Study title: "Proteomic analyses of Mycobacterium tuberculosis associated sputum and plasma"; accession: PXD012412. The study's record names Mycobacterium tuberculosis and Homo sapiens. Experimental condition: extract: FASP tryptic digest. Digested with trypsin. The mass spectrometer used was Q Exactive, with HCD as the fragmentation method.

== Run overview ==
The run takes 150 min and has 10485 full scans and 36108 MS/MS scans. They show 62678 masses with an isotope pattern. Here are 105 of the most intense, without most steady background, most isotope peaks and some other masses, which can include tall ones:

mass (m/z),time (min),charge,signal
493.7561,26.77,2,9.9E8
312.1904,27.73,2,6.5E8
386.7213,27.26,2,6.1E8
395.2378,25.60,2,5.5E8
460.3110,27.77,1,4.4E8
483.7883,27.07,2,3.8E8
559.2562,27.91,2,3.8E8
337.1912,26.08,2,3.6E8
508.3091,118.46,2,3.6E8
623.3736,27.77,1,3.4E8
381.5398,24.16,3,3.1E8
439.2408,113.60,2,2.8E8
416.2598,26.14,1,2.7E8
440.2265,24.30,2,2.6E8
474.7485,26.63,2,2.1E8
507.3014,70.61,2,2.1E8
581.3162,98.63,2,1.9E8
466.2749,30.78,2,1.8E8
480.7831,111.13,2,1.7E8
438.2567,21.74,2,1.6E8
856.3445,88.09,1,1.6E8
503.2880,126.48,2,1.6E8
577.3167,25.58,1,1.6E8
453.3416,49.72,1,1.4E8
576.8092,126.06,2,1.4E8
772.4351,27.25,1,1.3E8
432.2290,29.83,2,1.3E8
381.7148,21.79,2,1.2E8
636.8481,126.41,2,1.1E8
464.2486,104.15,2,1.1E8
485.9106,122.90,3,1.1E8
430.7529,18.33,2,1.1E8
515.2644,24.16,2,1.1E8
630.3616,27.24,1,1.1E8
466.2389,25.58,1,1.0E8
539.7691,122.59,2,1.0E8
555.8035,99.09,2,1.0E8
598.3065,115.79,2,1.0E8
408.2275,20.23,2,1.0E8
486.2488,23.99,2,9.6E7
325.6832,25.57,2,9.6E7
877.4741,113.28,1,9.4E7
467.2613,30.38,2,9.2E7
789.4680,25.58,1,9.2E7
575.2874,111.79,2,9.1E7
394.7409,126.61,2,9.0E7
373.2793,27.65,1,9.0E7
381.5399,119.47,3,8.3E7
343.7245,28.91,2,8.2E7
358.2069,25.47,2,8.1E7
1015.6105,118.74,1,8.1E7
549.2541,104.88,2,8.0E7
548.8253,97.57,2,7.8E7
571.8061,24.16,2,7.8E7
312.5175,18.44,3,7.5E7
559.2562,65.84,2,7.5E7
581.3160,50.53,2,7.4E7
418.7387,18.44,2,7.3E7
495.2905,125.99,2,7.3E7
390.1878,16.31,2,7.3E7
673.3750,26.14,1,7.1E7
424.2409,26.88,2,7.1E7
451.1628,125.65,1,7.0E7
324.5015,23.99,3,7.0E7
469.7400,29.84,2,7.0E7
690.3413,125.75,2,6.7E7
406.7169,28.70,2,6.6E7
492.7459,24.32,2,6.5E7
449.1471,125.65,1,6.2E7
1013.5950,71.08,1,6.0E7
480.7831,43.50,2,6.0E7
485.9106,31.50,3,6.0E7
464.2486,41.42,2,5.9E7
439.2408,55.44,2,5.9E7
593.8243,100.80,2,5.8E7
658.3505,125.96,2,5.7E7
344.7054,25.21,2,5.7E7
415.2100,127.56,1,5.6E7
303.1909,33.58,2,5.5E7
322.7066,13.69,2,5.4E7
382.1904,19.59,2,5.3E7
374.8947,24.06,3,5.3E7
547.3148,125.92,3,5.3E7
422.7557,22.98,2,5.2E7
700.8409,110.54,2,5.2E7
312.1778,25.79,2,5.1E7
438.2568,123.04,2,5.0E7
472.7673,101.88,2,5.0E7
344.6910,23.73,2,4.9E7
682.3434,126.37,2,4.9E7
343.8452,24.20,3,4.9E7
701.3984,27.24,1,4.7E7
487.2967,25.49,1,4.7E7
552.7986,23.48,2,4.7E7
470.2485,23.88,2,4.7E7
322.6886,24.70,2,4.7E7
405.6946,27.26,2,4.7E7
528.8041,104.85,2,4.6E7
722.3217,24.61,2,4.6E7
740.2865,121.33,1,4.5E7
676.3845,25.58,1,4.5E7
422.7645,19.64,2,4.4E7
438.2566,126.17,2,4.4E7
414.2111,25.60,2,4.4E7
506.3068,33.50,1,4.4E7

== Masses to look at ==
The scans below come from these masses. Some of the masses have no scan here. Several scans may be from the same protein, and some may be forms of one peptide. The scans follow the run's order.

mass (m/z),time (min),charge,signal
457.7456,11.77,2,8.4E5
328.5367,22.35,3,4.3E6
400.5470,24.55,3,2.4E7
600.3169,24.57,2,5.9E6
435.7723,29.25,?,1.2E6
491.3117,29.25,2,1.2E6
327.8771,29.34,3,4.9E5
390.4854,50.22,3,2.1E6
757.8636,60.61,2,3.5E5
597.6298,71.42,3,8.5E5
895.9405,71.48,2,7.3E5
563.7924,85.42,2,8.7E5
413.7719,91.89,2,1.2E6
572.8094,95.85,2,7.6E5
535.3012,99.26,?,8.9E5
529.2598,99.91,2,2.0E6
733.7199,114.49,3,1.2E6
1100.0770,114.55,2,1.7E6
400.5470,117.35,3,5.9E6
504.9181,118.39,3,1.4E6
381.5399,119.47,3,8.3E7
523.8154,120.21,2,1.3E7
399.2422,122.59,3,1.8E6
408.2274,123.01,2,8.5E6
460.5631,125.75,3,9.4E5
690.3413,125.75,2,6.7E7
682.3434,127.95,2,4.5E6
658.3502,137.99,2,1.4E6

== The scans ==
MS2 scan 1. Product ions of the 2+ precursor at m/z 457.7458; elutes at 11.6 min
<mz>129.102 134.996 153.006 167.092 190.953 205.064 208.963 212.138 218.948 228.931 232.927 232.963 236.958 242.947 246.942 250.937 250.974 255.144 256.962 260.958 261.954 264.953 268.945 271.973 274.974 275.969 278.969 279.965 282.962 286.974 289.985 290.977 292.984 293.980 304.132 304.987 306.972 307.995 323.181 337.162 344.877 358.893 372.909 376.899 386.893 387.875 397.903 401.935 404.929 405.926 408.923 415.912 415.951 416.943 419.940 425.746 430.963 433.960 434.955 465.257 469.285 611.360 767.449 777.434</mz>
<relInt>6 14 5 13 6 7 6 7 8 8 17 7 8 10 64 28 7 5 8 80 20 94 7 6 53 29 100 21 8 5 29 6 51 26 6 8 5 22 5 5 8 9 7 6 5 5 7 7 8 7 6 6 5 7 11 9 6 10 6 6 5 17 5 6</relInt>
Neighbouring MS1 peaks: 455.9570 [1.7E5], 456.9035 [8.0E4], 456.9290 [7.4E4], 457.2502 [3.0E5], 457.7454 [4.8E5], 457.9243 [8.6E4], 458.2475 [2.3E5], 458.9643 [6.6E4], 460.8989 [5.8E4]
Matches:
1. M(ox)GVAAH(cam)KK	0.35
2. something else	0.65
From: Protein S100-A8 (S100A8, P05109), if the peptide is right
Assigned peaks:
m/z 469.285: y3
m/z 611.360: y5
m/z 767.449: y7
m/z 205.064: b2
m/z 304.132: b3
m/z 129.102: y1-H2O
m/z 425.746: precursor-CH4SO(2+)

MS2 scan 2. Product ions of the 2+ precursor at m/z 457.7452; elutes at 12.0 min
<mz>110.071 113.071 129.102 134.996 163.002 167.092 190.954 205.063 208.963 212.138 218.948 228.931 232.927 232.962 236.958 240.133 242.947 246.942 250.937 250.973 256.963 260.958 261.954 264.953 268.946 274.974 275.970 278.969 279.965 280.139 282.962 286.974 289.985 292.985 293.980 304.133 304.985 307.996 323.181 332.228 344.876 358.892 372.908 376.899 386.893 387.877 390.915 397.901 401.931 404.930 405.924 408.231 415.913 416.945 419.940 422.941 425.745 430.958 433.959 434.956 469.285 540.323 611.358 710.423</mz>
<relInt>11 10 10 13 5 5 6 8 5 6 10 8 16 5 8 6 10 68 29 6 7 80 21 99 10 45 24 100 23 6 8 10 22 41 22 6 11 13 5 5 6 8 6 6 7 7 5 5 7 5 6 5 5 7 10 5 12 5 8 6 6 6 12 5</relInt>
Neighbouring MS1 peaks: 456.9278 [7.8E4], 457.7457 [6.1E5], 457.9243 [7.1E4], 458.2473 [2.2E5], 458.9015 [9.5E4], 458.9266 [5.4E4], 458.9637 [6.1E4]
Matches:
1. M(ox)GVAAHK(cam)K	0.25
2. M(ox)GVAAH(cam)KK	0.10
3. something else	0.65
From: Protein S100-A8 (S100A8, P05109), if the peptide is right
Assigned peaks, assuming the first:
m/z 332.228: y2
m/z 469.285: y3
m/z 540.323: y4
m/z 611.358: y5
m/z 710.423: y6
m/z 205.063: b2
m/z 304.133: b3
m/z 129.102: y1-H2O
m/z 240.133: b3-CH4SO
m/z 425.745: precursor-CH4SO(2+)
m/z 110.071: imm. H

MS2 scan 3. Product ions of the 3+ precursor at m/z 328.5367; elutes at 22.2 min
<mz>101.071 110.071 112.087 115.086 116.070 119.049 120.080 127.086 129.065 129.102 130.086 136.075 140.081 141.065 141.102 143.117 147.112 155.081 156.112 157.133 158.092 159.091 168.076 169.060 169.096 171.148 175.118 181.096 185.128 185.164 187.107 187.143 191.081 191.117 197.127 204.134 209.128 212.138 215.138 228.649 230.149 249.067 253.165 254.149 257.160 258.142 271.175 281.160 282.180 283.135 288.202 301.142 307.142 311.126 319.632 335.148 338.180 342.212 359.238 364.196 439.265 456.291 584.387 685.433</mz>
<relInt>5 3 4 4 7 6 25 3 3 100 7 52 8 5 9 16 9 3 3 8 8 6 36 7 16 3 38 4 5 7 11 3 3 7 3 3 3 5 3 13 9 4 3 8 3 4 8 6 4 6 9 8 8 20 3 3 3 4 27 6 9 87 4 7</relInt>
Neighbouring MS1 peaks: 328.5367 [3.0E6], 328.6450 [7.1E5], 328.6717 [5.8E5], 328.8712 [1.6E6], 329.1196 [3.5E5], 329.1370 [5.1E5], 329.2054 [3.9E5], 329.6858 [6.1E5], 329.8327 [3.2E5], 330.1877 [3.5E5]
Matches:
1. QGITKPAIR	0.99
From: Histone H4 (H4C1, P62805)
Assigned peaks:
m/z 175.118: y1
m/z 288.202: y2
m/z 359.238: y3
m/z 456.291: y4
m/z 228.649: y4(2+)
m/z 584.387: y5
m/z 685.433: y6
m/z 342.212: y3-NH3
m/z 439.265: y4-NH3
m/z 168.076: b2-H2O
m/z 169.060: b2-NH3
m/z 281.160: b3-H2O
m/z 101.071: a1
m/z 158.092: a2
m/z 271.175: a3
m/z 282.180: internal PAI
m/z 112.087: imm. R-NH3

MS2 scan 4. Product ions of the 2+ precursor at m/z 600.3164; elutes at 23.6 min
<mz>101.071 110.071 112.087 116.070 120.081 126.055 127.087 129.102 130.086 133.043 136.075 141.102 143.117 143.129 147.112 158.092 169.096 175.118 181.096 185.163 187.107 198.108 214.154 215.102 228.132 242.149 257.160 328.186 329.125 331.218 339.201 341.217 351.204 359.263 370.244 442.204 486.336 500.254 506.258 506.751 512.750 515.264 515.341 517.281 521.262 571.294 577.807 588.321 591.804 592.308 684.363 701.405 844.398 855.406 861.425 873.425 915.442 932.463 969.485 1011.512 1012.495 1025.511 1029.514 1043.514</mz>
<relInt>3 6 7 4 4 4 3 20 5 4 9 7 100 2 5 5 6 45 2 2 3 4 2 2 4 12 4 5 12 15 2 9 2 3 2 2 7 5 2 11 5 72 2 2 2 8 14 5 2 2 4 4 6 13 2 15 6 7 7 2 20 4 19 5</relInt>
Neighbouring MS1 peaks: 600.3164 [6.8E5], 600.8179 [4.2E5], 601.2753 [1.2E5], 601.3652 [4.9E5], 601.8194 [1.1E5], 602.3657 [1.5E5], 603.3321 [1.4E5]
Matches:
1. (cam)-IPAC(cam)IAGERR	0.90
From: Neutrophil defensin 1 (DEFA1, P59665) (or a close relative)
Assigned peaks:
m/z 175.118: y1
m/z 331.218: y2
m/z 517.281: y4
m/z 588.321: y5
m/z 701.405: y6
m/z 351.204: y6(2+)
m/z 861.425: y7
m/z 932.463: y8
m/z 1029.514: y9
m/z 515.264: y9(2+)
m/z 339.201: b3
m/z 1025.511: b9
m/z 158.092: y1-NH3
m/z 500.254: y4-NH3
m/z 571.294: y5-NH3
m/z 844.398: y7-NH3
m/z 915.442: y8-NH3
m/z 1011.512: y9-H2O
m/z 1012.495: y9-NH3
m/z 506.258: y9-H2O(2+)
m/z 506.751: y9-NH3(2+)
m/z 143.117: a1
m/z 591.804: precursor-NH3(2+)
m/z 141.102: internal PA-CO
m/z 169.096: internal PA
m/z 242.149: internal IAG
m/z 329.125: internal PAC(cam)
m/z 112.087: imm. R-NH3
m/z 133.043: imm. C(cam)
m/z 592.308: precursor-NH3(2+) isotope

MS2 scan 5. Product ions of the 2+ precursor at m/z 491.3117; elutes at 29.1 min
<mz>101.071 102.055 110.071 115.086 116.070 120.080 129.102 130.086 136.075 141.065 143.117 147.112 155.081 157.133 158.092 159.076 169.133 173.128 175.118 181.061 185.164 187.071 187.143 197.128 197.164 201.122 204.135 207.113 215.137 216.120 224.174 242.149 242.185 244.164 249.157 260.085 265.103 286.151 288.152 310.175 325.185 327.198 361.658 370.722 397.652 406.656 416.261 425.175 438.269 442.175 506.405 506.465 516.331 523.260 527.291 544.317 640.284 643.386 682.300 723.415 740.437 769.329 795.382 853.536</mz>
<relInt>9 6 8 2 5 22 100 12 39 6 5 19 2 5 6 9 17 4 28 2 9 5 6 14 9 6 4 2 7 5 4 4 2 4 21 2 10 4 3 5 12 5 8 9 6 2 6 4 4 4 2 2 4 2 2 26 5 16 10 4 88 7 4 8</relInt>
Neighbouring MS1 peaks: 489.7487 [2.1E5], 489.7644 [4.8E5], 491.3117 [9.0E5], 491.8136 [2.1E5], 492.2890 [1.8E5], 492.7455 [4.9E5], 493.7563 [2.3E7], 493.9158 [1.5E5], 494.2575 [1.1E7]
Matches:
1. KLPVQLQR	0.99
From: Stomatin (STOM, P27105)
Assigned peaks:
m/z 175.118: y1
m/z 416.261: y3
m/z 544.317: y4
m/z 643.386: y5
m/z 740.437: y6
m/z 370.722: y6(2+)
m/z 242.185: b2
m/z 158.092: y1-NH3
m/z 286.151: y2-NH3
m/z 527.291: y4-NH3
m/z 723.415: y6-NH3
m/z 224.174: b2-H2O
m/z 325.185: internal PVQ
m/z 438.269: internal LPVQ
m/z 101.071: imm. Q

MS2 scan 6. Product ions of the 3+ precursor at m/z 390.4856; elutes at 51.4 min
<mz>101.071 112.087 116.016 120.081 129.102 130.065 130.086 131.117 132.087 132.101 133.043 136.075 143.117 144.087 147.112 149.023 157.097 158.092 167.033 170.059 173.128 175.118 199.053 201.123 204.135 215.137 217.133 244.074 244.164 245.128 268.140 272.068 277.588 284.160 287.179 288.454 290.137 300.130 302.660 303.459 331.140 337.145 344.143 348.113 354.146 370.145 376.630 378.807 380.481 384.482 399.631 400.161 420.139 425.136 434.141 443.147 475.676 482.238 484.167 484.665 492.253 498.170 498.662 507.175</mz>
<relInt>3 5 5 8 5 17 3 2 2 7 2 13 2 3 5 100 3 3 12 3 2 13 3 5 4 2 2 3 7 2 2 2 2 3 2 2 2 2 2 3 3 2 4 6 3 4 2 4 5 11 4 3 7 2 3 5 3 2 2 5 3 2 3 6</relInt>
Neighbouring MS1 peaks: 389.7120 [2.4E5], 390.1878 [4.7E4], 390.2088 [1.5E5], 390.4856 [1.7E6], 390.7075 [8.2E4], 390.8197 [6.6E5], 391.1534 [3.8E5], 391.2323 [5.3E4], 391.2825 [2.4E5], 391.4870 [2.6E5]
Matches:
1. C(cam)C(cam)SWSADGAR	0.60
2. something else	0.40
From: Apoptotic protease-activating factor 1 (APAF1, O14727), if the peptide is right
Assigned peaks:
m/z 175.118: y1
m/z 245.128: y5(2+)
m/z 337.145: y9(3+)
m/z 158.092: y1-NH3
m/z 133.043: a1
m/z 384.482: precursor-H2O(3+)
m/z 112.087: imm. R-NH3

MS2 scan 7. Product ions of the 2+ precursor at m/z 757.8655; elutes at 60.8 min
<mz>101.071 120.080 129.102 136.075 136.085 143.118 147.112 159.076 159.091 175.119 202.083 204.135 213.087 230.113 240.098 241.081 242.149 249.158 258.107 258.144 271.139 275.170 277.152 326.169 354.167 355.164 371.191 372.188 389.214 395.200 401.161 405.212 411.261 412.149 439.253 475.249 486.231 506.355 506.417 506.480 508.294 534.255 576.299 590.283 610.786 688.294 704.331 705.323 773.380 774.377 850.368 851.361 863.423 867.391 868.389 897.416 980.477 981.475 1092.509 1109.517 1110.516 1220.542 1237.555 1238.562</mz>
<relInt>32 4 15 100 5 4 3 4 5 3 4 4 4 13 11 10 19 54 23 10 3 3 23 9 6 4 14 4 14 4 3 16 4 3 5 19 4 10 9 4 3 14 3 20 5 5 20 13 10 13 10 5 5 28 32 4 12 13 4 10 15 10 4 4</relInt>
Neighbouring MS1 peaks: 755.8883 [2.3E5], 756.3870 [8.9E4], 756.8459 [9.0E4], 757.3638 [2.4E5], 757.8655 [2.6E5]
Matches: no reliable match
Some peaks fit a peptide that may have been co-isolated: YLQEIYNSNNQK, charge 2, m/z 757.36; its peaks: y1 147.112, y2 275.170, b2 277.152, y3 389.214, b3 405.212, b4 534.255, y6 704.331, y7 867.391, y8 980.477, y9 1109.517

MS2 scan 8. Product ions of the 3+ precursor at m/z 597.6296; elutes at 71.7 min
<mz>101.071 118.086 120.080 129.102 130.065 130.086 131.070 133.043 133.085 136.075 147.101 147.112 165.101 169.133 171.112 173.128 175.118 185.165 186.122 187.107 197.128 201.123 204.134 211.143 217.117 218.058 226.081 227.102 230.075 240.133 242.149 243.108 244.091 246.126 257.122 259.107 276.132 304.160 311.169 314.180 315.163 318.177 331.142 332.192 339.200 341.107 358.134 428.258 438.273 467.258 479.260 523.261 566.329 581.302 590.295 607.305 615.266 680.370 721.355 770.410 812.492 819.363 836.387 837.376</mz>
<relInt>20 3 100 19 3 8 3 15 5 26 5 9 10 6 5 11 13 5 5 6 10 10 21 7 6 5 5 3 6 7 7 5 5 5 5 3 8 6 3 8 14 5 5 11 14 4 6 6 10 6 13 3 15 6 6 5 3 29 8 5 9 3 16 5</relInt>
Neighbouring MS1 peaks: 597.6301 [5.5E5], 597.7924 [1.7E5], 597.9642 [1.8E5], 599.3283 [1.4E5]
Matches:
1. VPLQQNFQDNQFQGK	0.99
From: Neutrophil gelatinase-associated lipocalin (LCN2, P80188)
Assigned peaks:
m/z 147.112: y1
m/z 204.134: y2
m/z 332.192: y3
m/z 479.260: y4
m/z 240.133: y4(2+)
m/z 304.160: y5(2+)
m/z 721.355: y6
m/z 836.387: y7
m/z 197.128: b2
m/z 438.273: b4
m/z 566.329: b5
m/z 680.370: b6
m/z 129.102: y1-H2O
m/z 130.086: y1-NH3
m/z 186.122: y2-H2O
m/z 187.107: y2-NH3
m/z 314.180: y3-H2O
m/z 315.163: y3-NH3
m/z 590.295: y5-NH3
m/z 819.363: y7-NH3
m/z 169.133: a2
m/z 211.143: internal PL
m/z 230.075: internal DN
m/z 242.149: internal LQ
m/z 243.108: internal QN
m/z 244.091: internal QD
m/z 257.122: internal QQ
m/z 276.132: internal FQ
m/z 339.200: internal PLQ
m/z 358.134: internal QDN
m/z 467.258: internal PLQQ
m/z 581.302: internal PLQQN
m/z 101.071: imm. Q
m/z 120.080: imm. F

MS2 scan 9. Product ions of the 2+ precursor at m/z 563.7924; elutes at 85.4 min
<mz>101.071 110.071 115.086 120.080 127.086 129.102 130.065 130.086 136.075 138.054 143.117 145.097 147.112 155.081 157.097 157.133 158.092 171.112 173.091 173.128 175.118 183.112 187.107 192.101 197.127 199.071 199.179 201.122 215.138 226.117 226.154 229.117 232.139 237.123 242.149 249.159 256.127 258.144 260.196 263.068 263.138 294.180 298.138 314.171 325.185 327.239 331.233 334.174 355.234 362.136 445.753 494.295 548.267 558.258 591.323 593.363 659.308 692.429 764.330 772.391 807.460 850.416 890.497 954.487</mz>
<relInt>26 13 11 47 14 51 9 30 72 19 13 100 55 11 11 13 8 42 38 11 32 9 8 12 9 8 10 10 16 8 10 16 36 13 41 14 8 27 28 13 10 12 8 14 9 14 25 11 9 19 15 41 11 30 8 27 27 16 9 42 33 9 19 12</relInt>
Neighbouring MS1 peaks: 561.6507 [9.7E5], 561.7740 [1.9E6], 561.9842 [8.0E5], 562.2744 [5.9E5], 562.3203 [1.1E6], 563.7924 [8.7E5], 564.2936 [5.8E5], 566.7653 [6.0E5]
Matches:
1. TAM(ox)DVVYALK	0.99
From: Histone H4 (H4C1, P62805)
Assigned peaks:
m/z 147.112: y1
m/z 260.196: y2
m/z 331.233: y3
m/z 494.295: y4
m/z 593.363: y5
m/z 692.429: y6
m/z 807.460: y7
m/z 954.487: y8
m/z 173.091: b2
m/z 129.102: y1-H2O
m/z 130.086: y1-NH3
m/z 890.497: y8-CH4SO
m/z 155.081: b2-H2O
m/z 256.127: b3-CH4SO
m/z 145.097: a2
m/z 314.171: internal DVV
m/z 334.174: internal VYA
m/z 362.136: internal M(ox)DV
m/z 136.075: imm. Y

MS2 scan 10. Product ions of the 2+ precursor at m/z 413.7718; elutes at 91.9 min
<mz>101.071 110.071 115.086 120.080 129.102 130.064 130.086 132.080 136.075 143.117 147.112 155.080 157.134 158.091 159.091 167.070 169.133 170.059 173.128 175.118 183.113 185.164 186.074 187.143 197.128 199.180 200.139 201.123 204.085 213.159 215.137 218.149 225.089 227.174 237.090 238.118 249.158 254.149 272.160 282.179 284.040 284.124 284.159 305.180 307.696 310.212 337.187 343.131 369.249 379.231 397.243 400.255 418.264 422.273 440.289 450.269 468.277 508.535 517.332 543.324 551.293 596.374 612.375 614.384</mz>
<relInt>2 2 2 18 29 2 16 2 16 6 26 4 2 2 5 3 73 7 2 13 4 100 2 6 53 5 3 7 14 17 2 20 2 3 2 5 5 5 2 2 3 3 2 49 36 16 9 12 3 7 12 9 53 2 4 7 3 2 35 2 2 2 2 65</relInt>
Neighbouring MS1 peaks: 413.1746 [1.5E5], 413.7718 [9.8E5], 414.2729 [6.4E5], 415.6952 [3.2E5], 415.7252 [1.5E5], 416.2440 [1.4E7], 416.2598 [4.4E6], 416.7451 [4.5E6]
Matches:
1. LVPVLSAK	0.99
From: Transaldolase (TALDO1, P37837)
Assigned peaks:
m/z 147.112: y1
m/z 218.149: y2
m/z 305.180: y3
m/z 418.264: y4
m/z 517.332: y5
m/z 614.384: y6
m/z 307.696: y6(2+)
m/z 213.159: b2
m/z 310.212: b3
m/z 129.102: y1-H2O
m/z 130.086: y1-NH3
m/z 200.139: y2-H2O
m/z 201.123: y2-NH3
m/z 400.255: y4-H2O
m/z 596.374: y6-H2O
m/z 185.164: a2
m/z 169.133: internal VP-CO
m/z 197.128: internal VP
m/z 254.149: internal LSA-H2O
m/z 272.160: internal LSA
m/z 397.243: internal PVLS
m/z 468.277: internal PVLSA

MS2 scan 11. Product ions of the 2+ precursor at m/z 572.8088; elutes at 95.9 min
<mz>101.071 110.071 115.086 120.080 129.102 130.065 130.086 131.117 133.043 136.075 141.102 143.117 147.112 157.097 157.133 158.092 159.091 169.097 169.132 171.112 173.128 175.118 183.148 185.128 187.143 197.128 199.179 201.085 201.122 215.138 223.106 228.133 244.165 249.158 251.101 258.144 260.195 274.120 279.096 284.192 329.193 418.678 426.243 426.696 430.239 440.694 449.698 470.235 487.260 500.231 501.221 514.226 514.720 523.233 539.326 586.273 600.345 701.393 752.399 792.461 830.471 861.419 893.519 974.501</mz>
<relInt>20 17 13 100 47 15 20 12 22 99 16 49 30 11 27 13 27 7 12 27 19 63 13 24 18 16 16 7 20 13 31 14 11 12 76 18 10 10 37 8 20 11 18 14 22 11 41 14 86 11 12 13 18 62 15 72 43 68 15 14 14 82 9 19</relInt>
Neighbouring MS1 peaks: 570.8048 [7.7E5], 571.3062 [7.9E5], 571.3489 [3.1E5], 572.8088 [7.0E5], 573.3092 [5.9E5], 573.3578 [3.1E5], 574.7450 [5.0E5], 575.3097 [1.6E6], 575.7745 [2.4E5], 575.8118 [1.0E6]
Matches:
1. GIIC(cam)TIGPASR	0.99
From: Pyruvate kinase PKM (PKM, P14618)
Assigned peaks:
m/z 175.118: y1
m/z 430.239: y4
m/z 487.260: y5
m/z 600.345: y6
m/z 701.393: y7
m/z 861.419: y8
m/z 974.501: y9
m/z 171.112: b2
m/z 284.192: b3
m/z 158.092: y1-NH3
m/z 470.235: y5-NH3
m/z 143.117: a2
m/z 133.043: imm. C(cam)

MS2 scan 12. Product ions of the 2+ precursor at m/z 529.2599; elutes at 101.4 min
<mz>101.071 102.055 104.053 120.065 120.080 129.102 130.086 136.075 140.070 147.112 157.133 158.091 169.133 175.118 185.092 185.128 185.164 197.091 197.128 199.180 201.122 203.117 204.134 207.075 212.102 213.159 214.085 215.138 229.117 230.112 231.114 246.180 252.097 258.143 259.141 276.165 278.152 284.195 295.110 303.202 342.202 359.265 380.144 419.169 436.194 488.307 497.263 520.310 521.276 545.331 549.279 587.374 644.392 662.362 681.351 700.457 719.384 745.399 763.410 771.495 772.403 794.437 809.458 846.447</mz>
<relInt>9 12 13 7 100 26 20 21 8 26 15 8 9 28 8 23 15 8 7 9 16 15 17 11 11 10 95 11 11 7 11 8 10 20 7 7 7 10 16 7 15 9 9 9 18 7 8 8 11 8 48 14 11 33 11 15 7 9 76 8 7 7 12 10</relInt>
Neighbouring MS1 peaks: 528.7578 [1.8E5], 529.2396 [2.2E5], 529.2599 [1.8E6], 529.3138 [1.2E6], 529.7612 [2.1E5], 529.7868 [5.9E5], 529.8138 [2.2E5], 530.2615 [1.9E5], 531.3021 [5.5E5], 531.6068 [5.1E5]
Matches:
1. FM(ox)TILC(cam)TR	0.99
From: Annexin A6 (ANXA6, P08133)
Assigned peaks:
m/z 175.118: y1
m/z 276.165: y2
m/z 436.194: y3
m/z 549.279: y4
m/z 662.362: y5
m/z 763.410: y6
m/z 295.110: b2
m/z 158.091: y1-NH3
m/z 259.141: y2-NH3
m/z 419.169: y3-NH3
m/z 745.399: y6-H2O
m/z 846.447: y7-CH4SO
m/z 497.263: precursor-CH4SO(2+)
m/z 104.053: imm. M
m/z 120.080: imm. F

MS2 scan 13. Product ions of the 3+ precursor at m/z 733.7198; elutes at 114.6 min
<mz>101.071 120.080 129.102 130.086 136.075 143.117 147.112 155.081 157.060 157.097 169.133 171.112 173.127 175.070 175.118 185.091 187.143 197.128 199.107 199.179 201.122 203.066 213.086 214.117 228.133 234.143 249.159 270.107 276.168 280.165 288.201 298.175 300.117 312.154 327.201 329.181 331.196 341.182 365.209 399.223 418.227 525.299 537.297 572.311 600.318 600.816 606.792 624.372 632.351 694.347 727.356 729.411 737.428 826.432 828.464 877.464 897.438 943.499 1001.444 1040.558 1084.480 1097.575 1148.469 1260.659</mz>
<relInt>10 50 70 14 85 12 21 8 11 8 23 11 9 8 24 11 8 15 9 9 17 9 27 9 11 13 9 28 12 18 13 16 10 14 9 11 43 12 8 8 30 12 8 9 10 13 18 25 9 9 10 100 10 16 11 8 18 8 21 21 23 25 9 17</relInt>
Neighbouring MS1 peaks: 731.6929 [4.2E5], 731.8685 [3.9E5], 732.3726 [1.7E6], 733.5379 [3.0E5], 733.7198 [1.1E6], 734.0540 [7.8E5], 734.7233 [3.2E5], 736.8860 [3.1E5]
Matches:
1. SDPVTLNVLYGPDVPTISPSK	0.99
From: Cell adhesion molecule CEACAM6 (CEACAM6, P40199)
Assigned peaks:
m/z 147.112: y1
m/z 234.143: y2
m/z 331.196: y3
m/z 418.227: y4
m/z 632.351: y6
m/z 729.411: y7
m/z 365.209: y7(2+)
m/z 943.499: y9
m/z 1040.558: y10
m/z 1097.575: y11
m/z 203.066: b2
m/z 300.117: b3
m/z 727.356: b7
m/z 826.432: b8
m/z 129.102: y1-H2O
m/z 130.086: y1-NH3
m/z 157.097: y3-H2O(2+)
m/z 175.070: a2
m/z 270.107: internal GPD
m/z 280.165: internal PVT-H2O
m/z 298.175: internal PVT
m/z 312.154: internal DPV
m/z 327.201: internal LNV
m/z 329.181: internal TLN
m/z 399.223: internal PTIS
m/z 525.299: internal PVTLN
m/z 624.372: internal PVTLNV
m/z 136.075: imm. Y

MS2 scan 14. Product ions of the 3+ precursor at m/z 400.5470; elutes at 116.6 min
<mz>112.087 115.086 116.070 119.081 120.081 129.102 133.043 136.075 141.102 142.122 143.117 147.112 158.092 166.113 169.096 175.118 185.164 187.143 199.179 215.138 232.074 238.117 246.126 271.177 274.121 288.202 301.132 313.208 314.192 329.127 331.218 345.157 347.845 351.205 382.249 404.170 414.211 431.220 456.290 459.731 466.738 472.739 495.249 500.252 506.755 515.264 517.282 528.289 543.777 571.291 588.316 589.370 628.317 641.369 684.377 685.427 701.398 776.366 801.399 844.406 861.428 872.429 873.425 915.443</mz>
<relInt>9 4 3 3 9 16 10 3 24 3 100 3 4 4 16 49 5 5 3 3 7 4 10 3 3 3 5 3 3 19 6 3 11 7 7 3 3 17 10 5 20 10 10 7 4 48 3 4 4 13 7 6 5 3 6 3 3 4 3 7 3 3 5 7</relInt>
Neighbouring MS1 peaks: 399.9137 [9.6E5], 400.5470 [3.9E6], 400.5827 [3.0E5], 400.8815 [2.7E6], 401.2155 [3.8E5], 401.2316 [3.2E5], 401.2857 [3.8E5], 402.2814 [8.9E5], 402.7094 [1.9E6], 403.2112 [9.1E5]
Matches: unassigned

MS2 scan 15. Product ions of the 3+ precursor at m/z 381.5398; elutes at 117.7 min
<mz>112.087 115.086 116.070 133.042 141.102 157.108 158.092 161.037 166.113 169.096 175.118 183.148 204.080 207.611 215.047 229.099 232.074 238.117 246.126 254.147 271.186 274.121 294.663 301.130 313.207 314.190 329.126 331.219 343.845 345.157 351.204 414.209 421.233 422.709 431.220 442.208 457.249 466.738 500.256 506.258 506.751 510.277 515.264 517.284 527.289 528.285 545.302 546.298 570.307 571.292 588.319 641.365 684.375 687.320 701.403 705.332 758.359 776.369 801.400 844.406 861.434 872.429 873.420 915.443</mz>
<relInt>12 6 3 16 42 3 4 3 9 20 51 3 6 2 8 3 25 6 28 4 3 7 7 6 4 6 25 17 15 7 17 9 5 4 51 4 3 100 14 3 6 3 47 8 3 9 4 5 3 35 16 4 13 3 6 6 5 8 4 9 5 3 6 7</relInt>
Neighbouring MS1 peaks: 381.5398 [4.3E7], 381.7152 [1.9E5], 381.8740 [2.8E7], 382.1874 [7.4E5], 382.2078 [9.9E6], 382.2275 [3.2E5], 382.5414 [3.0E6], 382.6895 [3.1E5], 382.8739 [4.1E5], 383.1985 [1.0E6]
Against scan 4, the neutral mass is about 57.02 Da lighter. Recurring here: scan 4's y1, y2, y4, y5, y6, y6(2+), y7 and y9(2+).
Matches:
1. IPAC(cam)IAGERR	0.99
From: Neutrophil defensin 1 (DEFA1, P59665) (or a close relative)
Assigned peaks:
m/z 175.118: y1
m/z 331.219: y2
m/z 166.113: y2(2+)
m/z 517.284: y4
m/z 588.319: y5
m/z 294.663: y5(2+)
m/z 701.403: y6
m/z 351.204: y6(2+)
m/z 861.434: y7
m/z 431.220: y7(2+)
m/z 466.738: y8(2+)
m/z 515.264: y9(2+)
m/z 343.845: y9(3+)
m/z 442.208: b4
m/z 157.108: y1-H2O
m/z 158.092: y1-NH3
m/z 313.207: y2-H2O
m/z 314.190: y2-NH3
m/z 500.256: y4-NH3
m/z 570.307: y5-H2O
m/z 571.292: y5-NH3
m/z 684.375: y6-NH3
m/z 844.406: y7-NH3
m/z 422.709: y7-NH3(2+)
m/z 915.443: y8-NH3
m/z 506.258: y9-H2O(2+)
m/z 506.751: y9-NH3(2+)
m/z 183.148: a2
m/z 141.102: internal PA-CO
m/z 169.096: internal PA
m/z 204.080: internal AC(cam)-CO
m/z 232.074: internal AC(cam)
m/z 246.126: internal C(cam)I-CO
m/z 274.121: internal C(cam)I
m/z 329.126: internal PAC(cam)
m/z 345.157: internal AC(cam)I
m/z 414.209: internal AGER
m/z 112.087: imm. R-NH3
m/z 133.042: imm. C(cam)

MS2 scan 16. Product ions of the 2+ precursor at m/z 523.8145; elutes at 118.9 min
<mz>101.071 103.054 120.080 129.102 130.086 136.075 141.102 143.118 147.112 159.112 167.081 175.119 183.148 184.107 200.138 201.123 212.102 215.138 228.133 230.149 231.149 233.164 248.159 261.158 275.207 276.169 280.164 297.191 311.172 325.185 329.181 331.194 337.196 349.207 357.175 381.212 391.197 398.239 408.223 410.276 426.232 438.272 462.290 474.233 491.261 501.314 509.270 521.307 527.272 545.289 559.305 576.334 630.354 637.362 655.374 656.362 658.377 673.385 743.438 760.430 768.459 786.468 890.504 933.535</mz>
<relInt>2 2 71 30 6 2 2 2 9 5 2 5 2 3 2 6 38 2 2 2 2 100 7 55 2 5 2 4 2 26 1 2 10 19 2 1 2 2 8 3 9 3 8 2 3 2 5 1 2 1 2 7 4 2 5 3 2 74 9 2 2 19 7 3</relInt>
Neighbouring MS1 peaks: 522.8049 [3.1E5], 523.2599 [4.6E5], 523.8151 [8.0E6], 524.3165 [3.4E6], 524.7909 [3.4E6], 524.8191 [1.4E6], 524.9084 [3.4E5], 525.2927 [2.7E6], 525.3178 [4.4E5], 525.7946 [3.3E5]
Matches:
1. LFIPNITTK	0.99
From: Cell adhesion molecule CEACAM8 (CEACAM8, P31997)
Assigned peaks:
m/z 147.112: y1
m/z 248.159: y2
m/z 349.207: y3
m/z 462.290: y4
m/z 576.334: y5
m/z 673.385: y6
m/z 337.196: y6(2+)
m/z 786.468: y7
m/z 933.535: y8
m/z 261.158: b2
m/z 129.102: y1-H2O
m/z 130.086: y1-NH3
m/z 230.149: y2-H2O
m/z 331.194: y3-H2O
m/z 559.305: y5-NH3
m/z 655.374: y6-H2O
m/z 656.362: y6-NH3
m/z 768.459: y7-H2O
m/z 233.164: a2
m/z 184.107: internal PN-CO
m/z 200.138: internal NI-CO
m/z 212.102: internal PN
m/z 215.138: internal IT
m/z 228.133: internal NI
m/z 311.172: internal NIT-H2O
m/z 325.185: internal IPN
m/z 329.181: internal NIT
m/z 426.232: internal PNIT
m/z 438.272: internal IPNI
m/z 120.080: imm. F

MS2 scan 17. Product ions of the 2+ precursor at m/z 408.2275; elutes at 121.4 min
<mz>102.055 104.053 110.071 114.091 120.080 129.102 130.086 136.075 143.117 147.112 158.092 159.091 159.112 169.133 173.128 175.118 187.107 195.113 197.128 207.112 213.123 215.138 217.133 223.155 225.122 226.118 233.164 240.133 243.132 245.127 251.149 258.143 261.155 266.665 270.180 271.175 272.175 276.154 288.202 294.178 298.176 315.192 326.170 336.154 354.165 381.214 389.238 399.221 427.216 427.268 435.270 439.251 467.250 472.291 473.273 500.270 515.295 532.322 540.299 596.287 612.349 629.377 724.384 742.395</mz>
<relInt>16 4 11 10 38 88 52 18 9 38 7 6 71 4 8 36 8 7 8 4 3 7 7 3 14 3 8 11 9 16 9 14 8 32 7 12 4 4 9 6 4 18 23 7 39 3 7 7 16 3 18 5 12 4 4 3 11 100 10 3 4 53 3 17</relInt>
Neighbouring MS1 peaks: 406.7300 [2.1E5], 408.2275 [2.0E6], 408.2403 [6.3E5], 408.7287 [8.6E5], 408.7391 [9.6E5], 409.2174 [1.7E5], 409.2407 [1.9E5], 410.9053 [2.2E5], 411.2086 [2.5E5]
Matches:
1. TVPEIEK	0.95
From: General transcription and DNA repair factor IIH helicase subunit XPD (ERCC2, P18074)
Assigned peaks:
m/z 147.112: y1
m/z 276.154: y2
m/z 389.238: y3
m/z 298.176: b3
m/z 427.216: b4
m/z 540.299: b5
m/z 129.102: y1-H2O
m/z 130.086: y1-NH3
m/z 258.143: y2-H2O
m/z 500.270: y4-H2O
m/z 173.128: a2
m/z 270.180: a3
m/z 399.221: precursor-H2O(2+)
m/z 102.055: imm. E

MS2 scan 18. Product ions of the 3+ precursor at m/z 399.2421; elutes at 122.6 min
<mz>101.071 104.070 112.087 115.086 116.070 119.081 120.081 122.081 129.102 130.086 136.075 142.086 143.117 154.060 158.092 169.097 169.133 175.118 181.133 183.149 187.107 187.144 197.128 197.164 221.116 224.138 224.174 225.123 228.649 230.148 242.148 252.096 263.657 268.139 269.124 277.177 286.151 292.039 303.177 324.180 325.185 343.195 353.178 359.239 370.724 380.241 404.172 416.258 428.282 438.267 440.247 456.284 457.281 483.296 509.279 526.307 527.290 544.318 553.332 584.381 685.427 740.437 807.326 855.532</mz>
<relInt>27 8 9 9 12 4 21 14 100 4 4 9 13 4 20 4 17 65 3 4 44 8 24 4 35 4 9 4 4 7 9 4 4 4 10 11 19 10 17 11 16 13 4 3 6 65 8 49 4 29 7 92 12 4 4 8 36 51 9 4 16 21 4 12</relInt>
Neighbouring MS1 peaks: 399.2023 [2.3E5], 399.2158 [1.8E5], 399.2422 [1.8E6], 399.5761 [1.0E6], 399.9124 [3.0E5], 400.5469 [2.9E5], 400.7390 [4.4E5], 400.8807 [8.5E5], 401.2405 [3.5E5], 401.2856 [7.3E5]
Against scan 5, this peptide measures about 214.10 Da heavier. Recurring here: that scan's y1, y3, y4, y6 and y6(2+). Moved by the same mass: that scan's b2 to 456.284 (b4 here).
Matches:
1. DVKLPVQLQR	0.99
From: Stomatin (STOM, P27105)
Assigned peaks:
m/z 175.118: y1
m/z 303.177: y2
m/z 416.258: y3
m/z 544.318: y4
m/z 740.437: y6
m/z 370.724: y6(2+)
m/z 343.195: b3
m/z 456.284: b4
m/z 553.332: b5
m/z 158.092: y1-NH3
m/z 286.151: y2-NH3
m/z 526.307: y4-H2O
m/z 527.290: y4-NH3
m/z 325.185: b3-H2O
m/z 438.267: b4-H2O
m/z 187.107: a2
m/z 428.282: a4
m/z 169.133: internal PV-CO
m/z 197.128: internal PV
m/z 242.148: internal QL
m/z 101.071: imm. Q
m/z 112.087: imm. R-NH3

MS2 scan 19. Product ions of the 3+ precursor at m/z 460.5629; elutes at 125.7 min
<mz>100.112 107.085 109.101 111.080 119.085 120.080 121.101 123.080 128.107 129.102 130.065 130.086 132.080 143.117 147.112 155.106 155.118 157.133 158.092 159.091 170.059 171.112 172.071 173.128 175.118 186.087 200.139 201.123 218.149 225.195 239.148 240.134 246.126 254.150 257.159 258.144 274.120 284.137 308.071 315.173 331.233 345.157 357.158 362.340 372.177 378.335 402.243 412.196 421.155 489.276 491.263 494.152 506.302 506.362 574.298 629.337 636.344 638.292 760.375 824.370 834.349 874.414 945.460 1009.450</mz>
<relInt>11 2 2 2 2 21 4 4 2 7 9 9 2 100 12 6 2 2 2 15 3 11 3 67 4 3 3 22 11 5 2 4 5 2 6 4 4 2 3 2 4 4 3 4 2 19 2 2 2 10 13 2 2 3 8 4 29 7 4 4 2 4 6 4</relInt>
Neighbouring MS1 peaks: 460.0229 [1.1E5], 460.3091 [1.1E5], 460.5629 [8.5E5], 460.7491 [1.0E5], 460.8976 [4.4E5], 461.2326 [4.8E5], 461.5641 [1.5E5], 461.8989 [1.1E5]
Matches:
1. GISLANWM(ox)C(cam)LAK	0.99
From: Lysozyme C (LYZ, P61626)
Assigned peaks:
m/z 147.112: y1
m/z 218.149: y2
m/z 331.233: y3
m/z 491.263: y4
m/z 638.292: y5
m/z 824.370: y6
m/z 1009.450: y8
m/z 171.112: b2
m/z 258.144: b3
m/z 129.102: y1-H2O
m/z 130.086: y1-NH3
m/z 200.139: y2-H2O
m/z 201.123: y2-NH3
m/z 574.298: y5-CH4SO
m/z 760.375: y6-CH4SO
m/z 874.414: y7-CH4SO
m/z 945.460: y8-CH4SO
m/z 240.134: b3-H2O
m/z 143.117: a2
m/z 158.092: internal AN-CO
m/z 186.087: internal AN
m/z 246.126: internal C(cam)L-CO
m/z 274.120: internal C(cam)L
m/z 308.071: internal M(ox)C(cam)
m/z 345.157: internal C(cam)LA
m/z 421.155: internal M(ox)C(cam)L
m/z 494.152: internal WM(ox)C(cam)
m/z 159.091: imm. W

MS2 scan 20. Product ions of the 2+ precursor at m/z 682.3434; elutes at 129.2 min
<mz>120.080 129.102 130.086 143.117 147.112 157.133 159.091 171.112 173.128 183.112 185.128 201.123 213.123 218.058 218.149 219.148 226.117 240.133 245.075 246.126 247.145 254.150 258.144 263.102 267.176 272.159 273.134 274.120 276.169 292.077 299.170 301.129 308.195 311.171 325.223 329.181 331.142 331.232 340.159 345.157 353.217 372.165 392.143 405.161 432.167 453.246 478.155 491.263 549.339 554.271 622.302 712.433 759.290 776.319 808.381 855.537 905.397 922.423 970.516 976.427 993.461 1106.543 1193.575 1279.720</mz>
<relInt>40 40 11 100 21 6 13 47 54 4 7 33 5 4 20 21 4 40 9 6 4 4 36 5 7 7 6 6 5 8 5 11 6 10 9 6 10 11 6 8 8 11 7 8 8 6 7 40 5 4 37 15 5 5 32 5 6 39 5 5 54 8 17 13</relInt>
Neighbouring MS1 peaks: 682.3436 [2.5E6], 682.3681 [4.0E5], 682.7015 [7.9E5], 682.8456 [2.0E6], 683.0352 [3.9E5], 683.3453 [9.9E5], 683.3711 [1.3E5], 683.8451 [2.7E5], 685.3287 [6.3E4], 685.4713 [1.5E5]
Relative to scan 19, this peptide measures about 15.99 Da lighter. Recurring here: scan 19's b2, b3, y1, y2, y3 and y4. Shifted by that mass: scan 19's y5 to 622.302, y6 to 808.381, y8 to 993.461.
Matches:
1. GISLANWMC(cam)LAK	0.99
From: Lysozyme C (LYZ, P61626)
Assigned peaks:
m/z 147.112: y1
m/z 218.149: y2
m/z 331.232: y3
m/z 491.263: y4
m/z 622.302: y5
m/z 808.381: y6
m/z 922.423: y7
m/z 993.461: y8
m/z 1106.543: y9
m/z 1193.575: y10
m/z 171.112: b2
m/z 258.144: b3
m/z 129.102: y1-H2O
m/z 130.086: y1-NH3
m/z 201.123: y2-NH3
m/z 905.397: y7-NH3
m/z 976.427: y8-NH3
m/z 240.133: b3-H2O
m/z 353.217: b4-H2O
m/z 143.117: a2
m/z 157.133: internal LA-CO
m/z 185.128: internal LA
m/z 246.126: internal C(cam)L-CO
m/z 254.150: internal SLA-H2O
m/z 272.159: internal SLA
m/z 273.134: internal NW-CO
m/z 274.120: internal C(cam)L
m/z 292.077: internal MC(cam)
m/z 299.170: internal LAN
m/z 301.129: internal NW
m/z 345.157: internal C(cam)LA
m/z 372.165: internal ANW
m/z 405.161: internal MC(cam)L
m/z 432.167: internal NWM
m/z 478.155: internal WMC(cam)
m/z 159.091: imm. W

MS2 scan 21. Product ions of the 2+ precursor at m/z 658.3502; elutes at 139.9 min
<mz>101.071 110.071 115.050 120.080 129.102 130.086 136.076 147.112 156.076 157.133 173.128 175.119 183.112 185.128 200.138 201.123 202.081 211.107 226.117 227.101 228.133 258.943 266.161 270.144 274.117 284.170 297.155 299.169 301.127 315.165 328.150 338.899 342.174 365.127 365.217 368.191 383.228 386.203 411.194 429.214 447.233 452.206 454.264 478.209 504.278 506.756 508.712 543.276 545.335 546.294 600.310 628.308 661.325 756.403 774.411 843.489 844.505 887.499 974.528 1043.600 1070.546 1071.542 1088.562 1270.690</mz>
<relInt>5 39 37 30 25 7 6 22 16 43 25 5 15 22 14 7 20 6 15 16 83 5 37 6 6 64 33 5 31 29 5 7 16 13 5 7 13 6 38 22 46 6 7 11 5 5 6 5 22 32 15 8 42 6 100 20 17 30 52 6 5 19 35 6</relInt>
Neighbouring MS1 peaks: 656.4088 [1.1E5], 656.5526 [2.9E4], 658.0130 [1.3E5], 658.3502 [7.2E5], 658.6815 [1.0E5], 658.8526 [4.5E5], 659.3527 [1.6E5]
Matches:
1. (carb)-ALNSIIDVYHK	0.90
From: Protein S100-A8 (S100A8, P05109)
Assigned peaks:
m/z 147.112: y1
m/z 284.170: y2
m/z 447.233: y3
m/z 546.294: y4
m/z 661.325: y5
m/z 774.411: y6
m/z 887.499: y7
m/z 974.528: y8
m/z 1088.562: y9
m/z 115.050: b1
m/z 228.133: b2
m/z 342.174: b3
m/z 429.214: b4
m/z 129.102: y1-H2O
m/z 130.086: y1-NH3
m/z 266.161: y2-H2O
m/z 756.403: y6-H2O
m/z 1070.546: y9-H2O
m/z 1071.542: y9-NH3
m/z 411.194: b4-H2O
m/z 200.138: a2
m/z 173.128: internal SI-CO
m/z 183.112: internal SI-H2O
m/z 201.123: internal SI
m/z 202.081: internal NS
m/z 297.155: internal LNS-H2O
m/z 301.127: internal YH
m/z 315.165: internal LNS
m/z 110.071: imm. H
m/z 136.076: imm. Y

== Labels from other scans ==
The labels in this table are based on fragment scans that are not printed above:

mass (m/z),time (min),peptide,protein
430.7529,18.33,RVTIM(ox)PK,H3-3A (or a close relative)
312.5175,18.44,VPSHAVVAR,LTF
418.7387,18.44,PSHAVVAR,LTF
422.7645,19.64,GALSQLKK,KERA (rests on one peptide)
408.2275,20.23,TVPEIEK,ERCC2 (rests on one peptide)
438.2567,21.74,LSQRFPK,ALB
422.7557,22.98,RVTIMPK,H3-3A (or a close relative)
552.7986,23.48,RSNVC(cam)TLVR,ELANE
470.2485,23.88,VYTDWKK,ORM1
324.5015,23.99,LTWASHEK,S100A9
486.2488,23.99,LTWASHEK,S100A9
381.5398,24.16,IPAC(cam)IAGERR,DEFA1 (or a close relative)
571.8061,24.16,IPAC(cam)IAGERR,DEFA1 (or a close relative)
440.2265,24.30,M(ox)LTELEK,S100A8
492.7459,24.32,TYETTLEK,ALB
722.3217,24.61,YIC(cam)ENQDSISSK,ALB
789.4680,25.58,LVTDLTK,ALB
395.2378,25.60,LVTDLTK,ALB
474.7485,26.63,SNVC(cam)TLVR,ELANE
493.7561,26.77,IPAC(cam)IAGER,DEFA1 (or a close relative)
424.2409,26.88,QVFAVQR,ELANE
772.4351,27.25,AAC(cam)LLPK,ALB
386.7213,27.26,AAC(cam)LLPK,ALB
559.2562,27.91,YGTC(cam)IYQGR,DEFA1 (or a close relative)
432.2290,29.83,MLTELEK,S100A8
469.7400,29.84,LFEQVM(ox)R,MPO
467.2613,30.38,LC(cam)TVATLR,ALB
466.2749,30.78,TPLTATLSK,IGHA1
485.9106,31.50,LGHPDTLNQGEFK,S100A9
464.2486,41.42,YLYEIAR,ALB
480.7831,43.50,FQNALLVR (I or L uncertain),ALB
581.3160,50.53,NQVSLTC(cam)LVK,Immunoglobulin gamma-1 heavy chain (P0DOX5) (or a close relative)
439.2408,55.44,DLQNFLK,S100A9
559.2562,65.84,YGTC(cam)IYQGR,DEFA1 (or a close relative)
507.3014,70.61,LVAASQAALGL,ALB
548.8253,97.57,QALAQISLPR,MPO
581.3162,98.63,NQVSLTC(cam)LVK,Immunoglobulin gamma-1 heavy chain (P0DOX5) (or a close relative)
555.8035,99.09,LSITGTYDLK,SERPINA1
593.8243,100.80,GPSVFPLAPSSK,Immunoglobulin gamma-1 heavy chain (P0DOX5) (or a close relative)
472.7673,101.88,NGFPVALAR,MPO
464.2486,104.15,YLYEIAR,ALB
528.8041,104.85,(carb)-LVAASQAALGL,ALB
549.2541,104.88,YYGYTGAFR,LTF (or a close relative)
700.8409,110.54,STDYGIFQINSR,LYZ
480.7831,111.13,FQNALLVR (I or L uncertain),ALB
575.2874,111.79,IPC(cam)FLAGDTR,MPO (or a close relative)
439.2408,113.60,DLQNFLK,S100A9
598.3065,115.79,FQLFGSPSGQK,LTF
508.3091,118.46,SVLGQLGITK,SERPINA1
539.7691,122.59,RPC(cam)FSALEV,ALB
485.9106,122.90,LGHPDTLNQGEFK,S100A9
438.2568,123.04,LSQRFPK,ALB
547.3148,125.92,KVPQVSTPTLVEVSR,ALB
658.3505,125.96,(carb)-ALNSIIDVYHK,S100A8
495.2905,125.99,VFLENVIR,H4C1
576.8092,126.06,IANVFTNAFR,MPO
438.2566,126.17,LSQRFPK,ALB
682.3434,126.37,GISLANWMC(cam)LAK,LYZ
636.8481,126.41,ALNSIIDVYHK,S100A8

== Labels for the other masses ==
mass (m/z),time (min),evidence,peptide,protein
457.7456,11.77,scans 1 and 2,M(ox)GVAAH(cam)KK (only a guess),"S100A8, if the peptide is right"
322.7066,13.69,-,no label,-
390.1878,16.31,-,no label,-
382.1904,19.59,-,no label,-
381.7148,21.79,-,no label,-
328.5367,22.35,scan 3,QGITKPAIR,H4C1
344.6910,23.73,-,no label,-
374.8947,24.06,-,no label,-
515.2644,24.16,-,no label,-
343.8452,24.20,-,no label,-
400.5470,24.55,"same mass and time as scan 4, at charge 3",(cam)-IPAC(cam)IAGERR,DEFA1 (or a close relative)
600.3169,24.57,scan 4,(cam)-IPAC(cam)IAGERR,DEFA1 (or a close relative)
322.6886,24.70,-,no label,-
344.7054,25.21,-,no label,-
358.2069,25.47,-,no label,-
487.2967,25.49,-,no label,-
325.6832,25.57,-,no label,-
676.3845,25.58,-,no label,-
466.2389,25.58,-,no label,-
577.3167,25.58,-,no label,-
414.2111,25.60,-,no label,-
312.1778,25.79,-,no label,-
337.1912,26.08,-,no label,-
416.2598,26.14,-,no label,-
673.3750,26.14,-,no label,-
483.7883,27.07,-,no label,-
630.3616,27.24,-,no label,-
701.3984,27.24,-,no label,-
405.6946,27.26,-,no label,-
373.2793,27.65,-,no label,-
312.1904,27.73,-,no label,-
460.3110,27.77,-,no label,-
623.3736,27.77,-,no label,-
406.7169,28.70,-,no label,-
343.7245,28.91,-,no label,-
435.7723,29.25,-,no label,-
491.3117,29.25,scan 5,KLPVQLQR,STOM
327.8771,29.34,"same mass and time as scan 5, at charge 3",KLPVQLQR,STOM
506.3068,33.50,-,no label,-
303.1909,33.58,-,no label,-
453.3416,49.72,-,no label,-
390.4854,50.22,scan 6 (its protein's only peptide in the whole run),C(cam)C(cam)SWSADGAR (uncertain),"APAF1, if the peptide is right (rests on one peptide)"
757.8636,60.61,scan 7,no label,-
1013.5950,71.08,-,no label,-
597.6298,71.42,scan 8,VPLQQNFQDNQFQGK,LCN2
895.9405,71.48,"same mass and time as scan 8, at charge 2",VPLQQNFQDNQFQGK,LCN2
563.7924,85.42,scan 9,TAM(ox)DVVYALK,H4C1
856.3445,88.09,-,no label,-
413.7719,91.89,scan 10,LVPVLSAK,TALDO1
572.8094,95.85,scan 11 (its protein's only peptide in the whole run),GIIC(cam)TIGPASR,PKM (rests on one peptide)
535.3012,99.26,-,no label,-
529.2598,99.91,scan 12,FM(ox)TILC(cam)TR,ANXA6
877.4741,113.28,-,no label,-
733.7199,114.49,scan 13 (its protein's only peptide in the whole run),SDPVTLNVLYGPDVPTISPSK,CEACAM6 (rests on one peptide)
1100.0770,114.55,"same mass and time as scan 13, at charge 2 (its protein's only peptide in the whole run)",SDPVTLNVLYGPDVPTISPSK,CEACAM6 (rests on one peptide)
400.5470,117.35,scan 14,no label,-
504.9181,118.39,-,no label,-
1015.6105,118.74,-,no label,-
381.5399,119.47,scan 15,IPAC(cam)IAGERR,DEFA1 (or a close relative)
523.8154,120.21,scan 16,LFIPNITTK,CEACAM8
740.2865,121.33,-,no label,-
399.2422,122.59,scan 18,DVKLPVQLQR,STOM
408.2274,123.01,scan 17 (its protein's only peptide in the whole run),TVPEIEK,ERCC2 (rests on one peptide)
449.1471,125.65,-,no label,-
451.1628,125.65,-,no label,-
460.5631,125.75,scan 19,GISLANWM(ox)C(cam)LAK,LYZ
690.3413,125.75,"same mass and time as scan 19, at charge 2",GISLANWM(ox)C(cam)LAK,LYZ
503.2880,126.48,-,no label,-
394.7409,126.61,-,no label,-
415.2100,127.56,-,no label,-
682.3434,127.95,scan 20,GISLANWMC(cam)LAK,LYZ
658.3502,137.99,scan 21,(carb)-ALNSIIDVYHK,S100A8

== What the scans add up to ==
- Scans 3 and 9: 2 peptides of Histone H4 (H4C1, P62805). These scans cover residues 28-36 and 83-92 of its 103 residues.
- Scans 5 and 18: 2 peptides of Stomatin (STOM, P27105). These scans cover residues 196-205 of its 288 residues.